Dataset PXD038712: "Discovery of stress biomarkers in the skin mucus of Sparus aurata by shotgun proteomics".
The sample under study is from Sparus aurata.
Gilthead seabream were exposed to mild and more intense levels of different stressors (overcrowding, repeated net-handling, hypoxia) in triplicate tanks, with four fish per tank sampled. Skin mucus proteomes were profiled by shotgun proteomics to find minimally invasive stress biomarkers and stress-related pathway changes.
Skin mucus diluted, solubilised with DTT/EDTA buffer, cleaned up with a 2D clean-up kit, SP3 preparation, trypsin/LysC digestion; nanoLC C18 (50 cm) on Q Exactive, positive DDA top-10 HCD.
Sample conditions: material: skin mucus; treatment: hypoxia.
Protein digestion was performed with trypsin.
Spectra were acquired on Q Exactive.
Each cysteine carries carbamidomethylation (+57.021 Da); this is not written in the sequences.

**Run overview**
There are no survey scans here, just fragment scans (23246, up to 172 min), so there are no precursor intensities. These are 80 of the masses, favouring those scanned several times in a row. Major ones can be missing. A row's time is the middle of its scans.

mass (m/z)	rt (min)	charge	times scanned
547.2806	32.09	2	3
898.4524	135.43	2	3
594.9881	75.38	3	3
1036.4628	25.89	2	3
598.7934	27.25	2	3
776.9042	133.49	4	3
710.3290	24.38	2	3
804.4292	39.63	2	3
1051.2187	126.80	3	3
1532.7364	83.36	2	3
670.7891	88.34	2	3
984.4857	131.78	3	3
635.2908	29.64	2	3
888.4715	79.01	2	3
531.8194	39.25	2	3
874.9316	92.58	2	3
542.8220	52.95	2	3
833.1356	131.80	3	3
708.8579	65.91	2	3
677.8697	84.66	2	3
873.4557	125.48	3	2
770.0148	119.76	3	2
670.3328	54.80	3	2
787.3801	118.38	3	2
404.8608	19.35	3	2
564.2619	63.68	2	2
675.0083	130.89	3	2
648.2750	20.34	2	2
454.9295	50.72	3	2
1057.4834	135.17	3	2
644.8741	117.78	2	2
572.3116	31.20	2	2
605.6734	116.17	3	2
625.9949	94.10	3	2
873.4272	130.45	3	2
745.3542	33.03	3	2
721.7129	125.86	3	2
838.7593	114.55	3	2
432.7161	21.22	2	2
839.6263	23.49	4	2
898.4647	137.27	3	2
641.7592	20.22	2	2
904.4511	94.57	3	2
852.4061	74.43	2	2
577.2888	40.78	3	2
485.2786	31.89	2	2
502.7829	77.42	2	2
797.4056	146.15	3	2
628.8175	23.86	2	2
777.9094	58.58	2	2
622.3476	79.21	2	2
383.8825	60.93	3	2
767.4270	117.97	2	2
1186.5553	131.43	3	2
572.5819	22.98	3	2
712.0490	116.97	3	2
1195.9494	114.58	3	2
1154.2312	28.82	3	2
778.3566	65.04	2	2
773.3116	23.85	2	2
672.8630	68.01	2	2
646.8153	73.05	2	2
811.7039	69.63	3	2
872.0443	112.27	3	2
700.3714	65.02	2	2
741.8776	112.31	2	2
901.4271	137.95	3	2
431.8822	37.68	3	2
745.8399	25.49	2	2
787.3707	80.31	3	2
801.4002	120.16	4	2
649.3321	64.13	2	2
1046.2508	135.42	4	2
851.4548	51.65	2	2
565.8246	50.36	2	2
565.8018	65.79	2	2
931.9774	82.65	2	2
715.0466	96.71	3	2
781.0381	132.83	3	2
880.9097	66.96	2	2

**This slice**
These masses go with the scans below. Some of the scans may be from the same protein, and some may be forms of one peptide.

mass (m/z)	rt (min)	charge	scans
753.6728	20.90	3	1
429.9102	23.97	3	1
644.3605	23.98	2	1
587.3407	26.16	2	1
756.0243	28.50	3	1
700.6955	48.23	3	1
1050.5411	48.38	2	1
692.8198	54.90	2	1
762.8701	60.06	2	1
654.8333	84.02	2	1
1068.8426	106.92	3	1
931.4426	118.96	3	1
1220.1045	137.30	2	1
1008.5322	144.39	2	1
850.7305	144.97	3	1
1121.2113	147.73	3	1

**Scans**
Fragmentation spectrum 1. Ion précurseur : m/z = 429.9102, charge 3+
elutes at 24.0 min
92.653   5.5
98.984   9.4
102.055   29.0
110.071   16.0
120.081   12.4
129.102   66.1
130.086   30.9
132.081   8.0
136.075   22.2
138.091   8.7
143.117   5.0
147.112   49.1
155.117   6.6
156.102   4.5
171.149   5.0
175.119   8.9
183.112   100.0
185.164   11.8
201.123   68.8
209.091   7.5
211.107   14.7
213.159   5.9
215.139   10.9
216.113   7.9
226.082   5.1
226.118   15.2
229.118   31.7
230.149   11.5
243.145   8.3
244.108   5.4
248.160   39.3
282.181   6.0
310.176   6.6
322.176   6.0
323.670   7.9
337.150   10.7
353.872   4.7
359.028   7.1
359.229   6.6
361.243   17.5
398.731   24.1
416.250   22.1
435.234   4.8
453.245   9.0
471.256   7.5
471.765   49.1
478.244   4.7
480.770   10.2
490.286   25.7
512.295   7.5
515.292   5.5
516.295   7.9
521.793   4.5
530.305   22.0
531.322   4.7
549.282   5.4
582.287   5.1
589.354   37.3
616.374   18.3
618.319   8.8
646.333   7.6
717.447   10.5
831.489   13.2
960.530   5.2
Top candidate: EVVENKVEITK
Match confidence: confident, 99%
Lower-ranked matches: none
From: Proteasome subunit beta type-4 (N3, A0A024CHG3)
Fragment assignments:
102.055  a1
129.102  y1-H2O
130.086  y1-NH3
147.112  y1
201.123  a2
211.107  b2-H2O
215.139  internal IT
229.118  b2
230.149  y2-H2O
243.145  internal NK
248.160  y2
310.176  b3-H2O
353.872  y9^3
359.229  y6^2
361.243  y3
416.250  y7^2
471.256  internal VENK
471.765  y8-H2O^2
480.770  y8^2
490.286  y4
521.793  y9-NH3^2
530.305  y9^2
589.354  y5
717.447  y6
831.489  y7
960.530  y8

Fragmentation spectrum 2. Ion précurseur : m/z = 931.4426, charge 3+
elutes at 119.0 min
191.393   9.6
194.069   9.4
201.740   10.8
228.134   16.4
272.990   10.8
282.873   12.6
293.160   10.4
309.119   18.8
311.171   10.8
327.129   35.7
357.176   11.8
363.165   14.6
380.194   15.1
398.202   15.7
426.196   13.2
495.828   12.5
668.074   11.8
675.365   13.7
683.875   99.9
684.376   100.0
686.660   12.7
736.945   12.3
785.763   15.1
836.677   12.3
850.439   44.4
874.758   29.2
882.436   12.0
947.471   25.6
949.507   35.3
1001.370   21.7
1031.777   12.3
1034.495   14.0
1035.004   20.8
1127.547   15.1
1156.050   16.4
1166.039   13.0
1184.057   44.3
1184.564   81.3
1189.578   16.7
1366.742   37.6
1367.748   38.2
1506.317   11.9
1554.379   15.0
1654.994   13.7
Top candidate: DGPGVGGGQSSPEGEDPSVSLFREYLR
Match confidence: possible, 60%
Lower-ranked matches: anything else (possible, 40%)
From: N-acyl-aliphatic-L-amino acid amidohydrolase (ACY1, A0A671YCV1), if the peptide is right
Fragment assignments:
309.119  b4-H2O
311.171  internal GPGV
327.129  b4
398.202  a5
426.196  b5
675.365  y11-NH3^2
683.875  y11^2
684.376  y11^2 13C
947.471  y16^2
1034.495  y18^2
1035.004  y18^2 13C
1184.057  y22^2
1184.564  y22^2 13C
1366.742  y11
1367.748  y11 13C

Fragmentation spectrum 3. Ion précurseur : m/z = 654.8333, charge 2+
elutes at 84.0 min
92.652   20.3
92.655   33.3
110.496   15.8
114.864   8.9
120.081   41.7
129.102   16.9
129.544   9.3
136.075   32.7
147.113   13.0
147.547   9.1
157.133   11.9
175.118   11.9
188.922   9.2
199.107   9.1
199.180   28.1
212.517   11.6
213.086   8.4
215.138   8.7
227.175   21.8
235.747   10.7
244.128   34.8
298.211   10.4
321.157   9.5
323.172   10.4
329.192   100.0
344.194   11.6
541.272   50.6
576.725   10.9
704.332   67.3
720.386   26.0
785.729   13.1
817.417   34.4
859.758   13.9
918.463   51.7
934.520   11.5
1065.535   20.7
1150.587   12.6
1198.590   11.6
Top candidate: SGVFTIYPDGPR
Match confidence: confident, 99%
Lower-ranked matches: none
From: Microfibril-associated glycoprotein 4-like (LOC115578174, A0A671WQ34)
Fragment assignments:
120.081  Imm-F
136.075  Imm-Y
175.118  y1
213.086  internal PD
215.138  internal TI
244.128  b3
329.192  y3
541.272  y5
704.332  y6
817.417  y7
918.463  y8
1065.535  y9

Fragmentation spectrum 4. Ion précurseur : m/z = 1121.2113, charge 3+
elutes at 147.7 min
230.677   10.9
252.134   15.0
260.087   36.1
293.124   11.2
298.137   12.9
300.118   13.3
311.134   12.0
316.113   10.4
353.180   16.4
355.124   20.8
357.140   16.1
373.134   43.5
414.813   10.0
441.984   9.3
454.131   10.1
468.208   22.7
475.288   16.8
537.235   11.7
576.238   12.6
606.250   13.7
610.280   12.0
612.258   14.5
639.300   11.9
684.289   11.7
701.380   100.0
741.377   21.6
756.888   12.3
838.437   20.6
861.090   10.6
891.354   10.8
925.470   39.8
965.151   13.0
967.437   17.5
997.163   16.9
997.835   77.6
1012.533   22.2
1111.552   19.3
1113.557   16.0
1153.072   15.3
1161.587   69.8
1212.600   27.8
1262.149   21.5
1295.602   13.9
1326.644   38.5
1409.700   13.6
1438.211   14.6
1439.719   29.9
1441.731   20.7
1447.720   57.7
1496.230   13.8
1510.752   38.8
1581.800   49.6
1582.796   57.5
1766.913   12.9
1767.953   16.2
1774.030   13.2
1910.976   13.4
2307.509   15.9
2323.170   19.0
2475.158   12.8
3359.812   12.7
Top candidate: [Acetyl]-ASDGPPGTDSLPSDLGSAIAALNTWSHPELQSK
Match confidence: probable, 90%
Lower-ranked matches: none
From: Splicing factor 3b, subunit 2 (SF3B2, A0A671VAC5)
Fragment assignments:
252.134  internal GPP
260.087  internal SDG
300.118  internal PSD
316.113  b3
353.180  internal PPGT
355.124  b4-H2O
357.140  internal SDGP
373.134  b4
468.208  internal PPGTD
475.288  y4
606.250  b7-H2O
701.380  y6
838.437  y7
925.470  y8
1111.552  y9
1153.072  y22-NH3^2
1161.587  y22^2
1212.600  y10
1326.644  y11
1438.211  y28-NH3^2
1439.719  y12
1510.752  y13
1581.800  y14
1582.796  y14 13C

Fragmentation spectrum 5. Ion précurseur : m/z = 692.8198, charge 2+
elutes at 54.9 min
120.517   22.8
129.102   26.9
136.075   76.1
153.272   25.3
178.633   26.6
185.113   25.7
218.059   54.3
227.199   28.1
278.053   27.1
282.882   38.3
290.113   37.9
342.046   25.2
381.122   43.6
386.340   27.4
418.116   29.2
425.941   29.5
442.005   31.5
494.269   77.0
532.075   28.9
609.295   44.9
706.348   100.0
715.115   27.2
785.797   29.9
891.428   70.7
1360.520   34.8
Top candidate: GCYLANPN[Deamidated]GVYR
Match confidence: confident, 99%
Lower-ranked matches: none
From: Microfibril-associated glycoprotein 4-like (LOC115578174, A0A671WQ34)
Fragment assignments:
136.075  Imm-Y
218.059  b2
381.122  b3
494.269  y4
609.295  y5
706.348  y6
891.428  y8

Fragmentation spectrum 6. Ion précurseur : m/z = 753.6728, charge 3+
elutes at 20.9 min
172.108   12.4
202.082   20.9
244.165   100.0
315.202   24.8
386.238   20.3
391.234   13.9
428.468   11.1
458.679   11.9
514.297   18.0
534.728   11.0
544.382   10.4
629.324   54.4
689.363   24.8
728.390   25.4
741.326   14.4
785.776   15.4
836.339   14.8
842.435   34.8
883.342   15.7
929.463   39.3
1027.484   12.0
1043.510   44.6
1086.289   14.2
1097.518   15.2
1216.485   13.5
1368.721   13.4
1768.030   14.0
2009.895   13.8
Top candidate: GRSHTGGSMDGTAN[Deamidated]SNVDQAAPK
Match confidence: likely, 75%
Lower-ranked matches: GRSHTGGSMDGTANSNVDQAAPK via the M+1 peak (unlikely, 10%); anything else (unlikely, 15%)
Either deamidation, or the instrument picked a heavier isotope.
From: N-myc downstream regulated 1a (NDRG1, A0A671YEM3)
Fragment assignments under the best match:
202.082  internal SN
244.165  y2
315.202  y3
386.238  y4
514.297  y5
629.324  y6
728.390  y7
842.435  y8
929.463  y9
1097.518  y11-H2O

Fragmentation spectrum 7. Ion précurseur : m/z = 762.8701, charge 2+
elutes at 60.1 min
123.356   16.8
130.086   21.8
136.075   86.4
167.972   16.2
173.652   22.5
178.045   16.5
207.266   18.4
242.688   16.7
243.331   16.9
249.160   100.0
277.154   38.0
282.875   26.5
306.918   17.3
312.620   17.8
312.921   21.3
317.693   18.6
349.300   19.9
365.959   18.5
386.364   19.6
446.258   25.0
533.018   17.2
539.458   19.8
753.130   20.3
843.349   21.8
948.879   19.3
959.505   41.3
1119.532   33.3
Top candidate: YLECSALNQEGIK
Match confidence: probable, 90%
Lower-ranked matches: none
From: Rho-related GTP-binding protein RhoG (RHOG, A0A671V767)
Fragment assignments:
130.086  y1-NH3
136.075  Imm-Y
249.160  a2
277.154  b2
446.258  y4
959.505  y9
1119.532  y10

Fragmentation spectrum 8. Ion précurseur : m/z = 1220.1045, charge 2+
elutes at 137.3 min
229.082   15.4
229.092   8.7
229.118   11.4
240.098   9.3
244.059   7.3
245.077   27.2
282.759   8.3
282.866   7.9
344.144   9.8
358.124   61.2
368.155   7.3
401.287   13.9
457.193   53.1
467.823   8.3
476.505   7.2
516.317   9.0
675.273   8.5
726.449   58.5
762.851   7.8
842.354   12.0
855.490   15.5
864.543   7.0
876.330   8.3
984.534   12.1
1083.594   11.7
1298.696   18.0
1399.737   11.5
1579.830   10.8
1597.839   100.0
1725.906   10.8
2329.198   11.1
Top candidate: [Acetyl]-ADEVEQQPTTNTVEEPLDLIR
Match confidence: probable, 90%
Lower-ranked matches: none
From: U6 snRNA-associated Sm-like protein LSm3 (LSM3, A0A671TFB2)
Fragment assignments:
229.082  b2
229.118  internal EV
245.077  internal DE
344.144  internal DEV
358.124  b3
401.287  y3
457.193  b4
516.317  y4
726.449  y6
842.354  b7
855.490  y7
984.534  y8
1083.594  y9
1298.696  y11
1399.737  y12
1579.830  y14-H2O
1597.839  y14
1725.906  y15

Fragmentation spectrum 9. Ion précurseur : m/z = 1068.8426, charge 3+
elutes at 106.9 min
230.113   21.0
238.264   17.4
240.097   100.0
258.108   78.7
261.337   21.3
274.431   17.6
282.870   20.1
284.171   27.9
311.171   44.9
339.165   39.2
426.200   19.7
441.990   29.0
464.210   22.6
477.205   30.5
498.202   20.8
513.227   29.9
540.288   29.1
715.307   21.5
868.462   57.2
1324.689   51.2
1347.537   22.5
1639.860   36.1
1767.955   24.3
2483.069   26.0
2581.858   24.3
Top candidate: EQVSSMASQTEQMQTTITQQVSQIQQHK
Match confidence: probable, 90%
Lower-ranked matches: none
From: General vesicular transport factor p115 (USO1, A0A671WMY0)
Fragment assignments:
230.113  a2
240.097  b2-H2O
258.108  b2
284.171  y2
339.165  b3-H2O
426.200  b4-H2O
513.227  b5-H2O
540.288  y4
715.307  b7-H2O
868.462  y7
1324.689  y11
1639.860  y14

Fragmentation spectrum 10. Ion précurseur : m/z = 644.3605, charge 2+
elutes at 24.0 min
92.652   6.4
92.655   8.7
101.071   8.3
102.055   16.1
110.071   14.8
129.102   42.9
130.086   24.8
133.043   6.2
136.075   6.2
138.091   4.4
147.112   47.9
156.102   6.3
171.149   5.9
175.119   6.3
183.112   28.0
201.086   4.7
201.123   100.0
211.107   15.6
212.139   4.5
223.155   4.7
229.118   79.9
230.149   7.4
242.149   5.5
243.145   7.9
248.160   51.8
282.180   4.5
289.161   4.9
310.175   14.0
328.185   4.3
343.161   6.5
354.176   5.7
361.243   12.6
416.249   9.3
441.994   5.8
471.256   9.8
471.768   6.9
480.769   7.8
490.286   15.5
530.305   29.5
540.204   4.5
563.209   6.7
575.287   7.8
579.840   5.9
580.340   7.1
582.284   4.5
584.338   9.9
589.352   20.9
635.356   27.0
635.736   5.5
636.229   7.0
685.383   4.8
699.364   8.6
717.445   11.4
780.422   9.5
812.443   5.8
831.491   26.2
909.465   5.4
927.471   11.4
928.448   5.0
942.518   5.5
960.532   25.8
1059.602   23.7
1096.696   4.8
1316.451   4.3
Same neutral mass as scan 1, in a different charge state and at about the same time. The peaks in common include that scan's y4, y5, y6, y7, y7^2, y8, y8^2 and y9^2.
Top candidate: EVVENKVEITK
Match confidence: confident, 99%
Lower-ranked matches: none
From: Proteasome subunit beta type-4 (N3, A0A024CHG3)
Fragment assignments:
102.055  a1
129.102  y1-H2O
130.086  y1-NH3
147.112  y1
201.123  a2
211.107  b2-H2O
229.118  b2
230.149  y2-H2O
243.145  internal NK
248.160  y2
310.175  b3-H2O
328.185  b3
343.161  internal VEN
361.243  y3
416.249  y7^2
471.256  internal VENK
471.768  y8-H2O^2
480.769  y8^2
490.286  y4
530.305  y9^2
579.840  y10^2
580.340  y10^2 13C
589.352  y5
635.356  precursor-H2O^2
699.364  b6
717.445  y6
780.422  b7-H2O
831.491  y7
909.465  b8-H2O
927.471  b8
942.518  y8-H2O
960.532  y8
1059.602  y9

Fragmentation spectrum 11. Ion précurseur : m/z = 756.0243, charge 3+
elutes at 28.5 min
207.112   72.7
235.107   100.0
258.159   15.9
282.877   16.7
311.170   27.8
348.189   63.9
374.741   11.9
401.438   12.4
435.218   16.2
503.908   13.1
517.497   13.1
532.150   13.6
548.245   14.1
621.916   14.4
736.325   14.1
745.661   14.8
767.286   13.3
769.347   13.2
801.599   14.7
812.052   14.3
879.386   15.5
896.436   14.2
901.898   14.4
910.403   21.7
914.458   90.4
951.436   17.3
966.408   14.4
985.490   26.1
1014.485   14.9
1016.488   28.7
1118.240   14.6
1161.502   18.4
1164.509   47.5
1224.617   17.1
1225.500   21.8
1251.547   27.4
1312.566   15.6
Top candidate: YALVATGTHTSPTSSDQNSSNK
Match confidence: probable, 90%
Lower-ranked matches: none
From: Family with sequence similarity 83 member G (FAM83G, A0A671V3V3)
Fragment assignments:
207.112  a2
235.107  b2
348.189  b3
435.218  y4
736.325  y14-H2O^2
879.386  y8
901.898  y18-NH3^2
910.403  y18^2
914.458  b9
951.436  b19-NH3^2
966.408  y9
1016.488  y20^2
1164.509  y11
1251.547  y12

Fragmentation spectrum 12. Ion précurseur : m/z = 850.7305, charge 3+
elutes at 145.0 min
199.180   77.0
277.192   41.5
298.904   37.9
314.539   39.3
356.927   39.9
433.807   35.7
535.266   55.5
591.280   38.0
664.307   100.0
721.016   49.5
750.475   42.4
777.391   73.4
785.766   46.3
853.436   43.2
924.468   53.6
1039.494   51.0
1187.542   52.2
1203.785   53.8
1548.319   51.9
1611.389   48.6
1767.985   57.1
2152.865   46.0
Top candidate: LLDETEGGHDSPLFDFIESCLR
Match confidence: possible, 60%
Lower-ranked matches: anything else (possible, 40%)
From: Coatomer subunit gamma (COPG2, A0A671Z1E9), if the peptide is right
Fragment assignments:
199.180  a2
535.266  y4
664.307  y5
777.391  y6
924.468  y7
1039.494  y8

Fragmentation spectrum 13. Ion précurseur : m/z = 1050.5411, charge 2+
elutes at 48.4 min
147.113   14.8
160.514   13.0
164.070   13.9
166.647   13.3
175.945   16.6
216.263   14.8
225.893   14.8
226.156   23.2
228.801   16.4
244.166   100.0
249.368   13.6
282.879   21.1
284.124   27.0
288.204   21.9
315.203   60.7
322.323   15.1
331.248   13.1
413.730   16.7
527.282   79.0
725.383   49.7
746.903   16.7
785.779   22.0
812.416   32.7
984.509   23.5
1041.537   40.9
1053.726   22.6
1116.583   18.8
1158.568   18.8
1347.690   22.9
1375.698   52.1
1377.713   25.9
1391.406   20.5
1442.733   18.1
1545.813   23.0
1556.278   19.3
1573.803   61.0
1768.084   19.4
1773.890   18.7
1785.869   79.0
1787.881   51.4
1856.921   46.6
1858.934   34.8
Top candidate: TARPFGGGSSVVTASPTPDAPK
Match confidence: probable, 90%
Lower-ranked matches: none
From: PDZ and LIM domain 5b (PDLIM5, A0A671XU18)
Fragment assignments:
147.113  y1
226.156  y2-H2O
244.166  y2
284.124  internal PDA
315.203  y3
527.282  y5
725.383  y7
812.416  y8
984.509  y10
1041.537  precursor-H2O^2
1116.583  b12
1375.698  b15
1545.813  a17
1573.803  b17
1785.869  b19
1856.921  b20

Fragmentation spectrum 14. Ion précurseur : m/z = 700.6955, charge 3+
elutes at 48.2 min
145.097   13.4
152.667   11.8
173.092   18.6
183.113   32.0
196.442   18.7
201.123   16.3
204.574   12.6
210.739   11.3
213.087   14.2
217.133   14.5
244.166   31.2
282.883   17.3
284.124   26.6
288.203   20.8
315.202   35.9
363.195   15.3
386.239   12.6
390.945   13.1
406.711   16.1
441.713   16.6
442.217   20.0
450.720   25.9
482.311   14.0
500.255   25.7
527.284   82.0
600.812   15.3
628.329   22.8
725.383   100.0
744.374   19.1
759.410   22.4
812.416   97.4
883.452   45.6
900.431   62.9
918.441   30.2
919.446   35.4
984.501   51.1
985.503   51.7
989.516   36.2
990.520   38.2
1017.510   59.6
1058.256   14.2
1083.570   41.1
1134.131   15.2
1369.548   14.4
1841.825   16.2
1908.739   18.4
Same neutral mass as scan 13, in a different charge state and at about the same time. The peaks in common include that scan's y2, y3, y5, y7, y8 and y10.
Top candidate: TARPFGGGSSVVTASPTPDAPK
Match confidence: confident, 99%
Lower-ranked matches: none
From: PDZ and LIM domain 5b (PDLIM5, A0A671XU18)
Fragment assignments:
145.097  a2
173.092  b2
183.113  internal VT-H2O
201.123  internal VT
213.087  internal PD
244.166  y2
284.124  internal PDA
315.202  y3
363.195  y7^2
406.711  y8^2
450.720  b10-H2O^2
500.255  b11-H2O^2
527.284  y5
628.329  y6
725.383  y7
744.374  b8
812.416  y8
883.452  y9
900.431  b10-H2O
918.441  b10
984.501  y10
985.503  y10 13C
989.516  a11
990.520  a11 13C
1017.510  b11
1083.570  y11

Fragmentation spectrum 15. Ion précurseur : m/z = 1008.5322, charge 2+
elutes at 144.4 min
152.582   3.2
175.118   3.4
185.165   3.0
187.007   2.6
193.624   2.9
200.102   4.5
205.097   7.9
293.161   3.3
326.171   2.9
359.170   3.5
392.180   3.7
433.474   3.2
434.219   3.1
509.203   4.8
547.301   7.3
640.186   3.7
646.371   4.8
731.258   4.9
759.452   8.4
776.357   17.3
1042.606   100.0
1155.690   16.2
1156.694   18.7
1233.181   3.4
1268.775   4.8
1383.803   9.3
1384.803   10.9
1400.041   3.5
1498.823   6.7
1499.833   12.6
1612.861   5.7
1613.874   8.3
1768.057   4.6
Top candidate: FGAQNDDLLPSVLVLMQR
Match confidence: confident, 99%
Lower-ranked matches: none
From: Coatomer subunit gamma (COPG2, A0A671Z1E9)
Fragment assignments:
175.118  y1
200.102  internal AQ
205.097  b2
434.219  y3
547.301  y4
646.371  y5
731.258  b7-NH3
759.452  y6
1042.606  y9
1155.690  y10
1156.694  y10 13C
1268.775  y11
1383.803  y12
1384.803  y12 13C
1498.823  y13
1612.861  y14
1613.874  y14 13C

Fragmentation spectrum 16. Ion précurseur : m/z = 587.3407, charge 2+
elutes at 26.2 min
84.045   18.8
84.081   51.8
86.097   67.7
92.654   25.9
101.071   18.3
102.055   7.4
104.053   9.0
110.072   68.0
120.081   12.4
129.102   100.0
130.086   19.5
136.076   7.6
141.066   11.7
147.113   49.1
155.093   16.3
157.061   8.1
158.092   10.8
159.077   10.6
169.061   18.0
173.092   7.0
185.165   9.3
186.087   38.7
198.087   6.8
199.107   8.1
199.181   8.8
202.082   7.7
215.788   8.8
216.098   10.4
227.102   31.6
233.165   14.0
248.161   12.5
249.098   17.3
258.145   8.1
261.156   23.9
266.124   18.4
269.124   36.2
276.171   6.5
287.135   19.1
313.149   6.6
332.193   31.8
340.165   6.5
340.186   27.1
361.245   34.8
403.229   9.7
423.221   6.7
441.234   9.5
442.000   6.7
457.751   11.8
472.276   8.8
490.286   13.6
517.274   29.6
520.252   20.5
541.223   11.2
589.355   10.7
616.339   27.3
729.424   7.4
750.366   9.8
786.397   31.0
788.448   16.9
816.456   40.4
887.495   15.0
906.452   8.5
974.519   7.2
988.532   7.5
Top candidate: no confident match
Part of the spectrum fits: ANTASLVNAANK (2+), giving y1 147.113, b2 186.087, y2 261.156, b3 287.135, y3 332.193, y4 403.229, y5 517.274, y6 616.339, y7 729.424, y8 816.456, y9 887.495

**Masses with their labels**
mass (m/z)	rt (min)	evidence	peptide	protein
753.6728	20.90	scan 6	GRSHTGGSMDGTAN[Deamidated]SNVDQAAPK (uncertain)	NDRG1
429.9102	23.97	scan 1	EVVENKVEITK	Proteasome subunit beta type-4 (A0A024CHG3)
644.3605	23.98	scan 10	EVVENKVEITK	Proteasome subunit beta type-4 (A0A024CHG3)
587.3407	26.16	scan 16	unknown	-
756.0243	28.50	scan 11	YALVATGTHTSPTSSDQNSSNK	FAM83G
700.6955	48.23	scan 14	TARPFGGGSSVVTASPTPDAPK	PDLIM5
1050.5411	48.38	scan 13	TARPFGGGSSVVTASPTPDAPK	PDLIM5
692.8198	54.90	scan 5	GCYLANPN[Deamidated]GVYR	Microfibril-associated glycoprotein 4-like (A0A671WQ34)
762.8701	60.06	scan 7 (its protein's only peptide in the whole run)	YLECSALNQEGIK	RHOG (rests on one peptide)
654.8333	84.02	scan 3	SGVFTIYPDGPR	Microfibril-associated glycoprotein 4-like (A0A671WQ34)
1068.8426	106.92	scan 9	EQVSSMASQTEQMQTTITQQVSQIQQHK	USO1
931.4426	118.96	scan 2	DGPGVGGGQSSPEGEDPSVSLFREYLR (uncertain)	ACY1, if the peptide is right
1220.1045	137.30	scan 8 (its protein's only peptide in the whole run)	[Acetyl]-ADEVEQQPTTNTVEEPLDLIR	LSM3 (rests on one peptide)
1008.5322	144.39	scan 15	FGAQNDDLLPSVLVLMQR	COPG2
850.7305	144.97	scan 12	LLDETEGGHDSPLFDFIESCLR (uncertain)	COPG2, if the peptide is right
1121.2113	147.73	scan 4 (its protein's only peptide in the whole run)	[Acetyl]-ASDGPPGTDSLPSDLGSAIAALNTWSHPELQSK	SF3B2 (rests on one peptide)

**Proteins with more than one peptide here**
- Scans 3 and 5: 2 peptides of Microfibril-associated glycoprotein 4-like (LOC115578174, A0A671WQ34). These scans cover residues 37-48 and 191-202 of its 237 residues.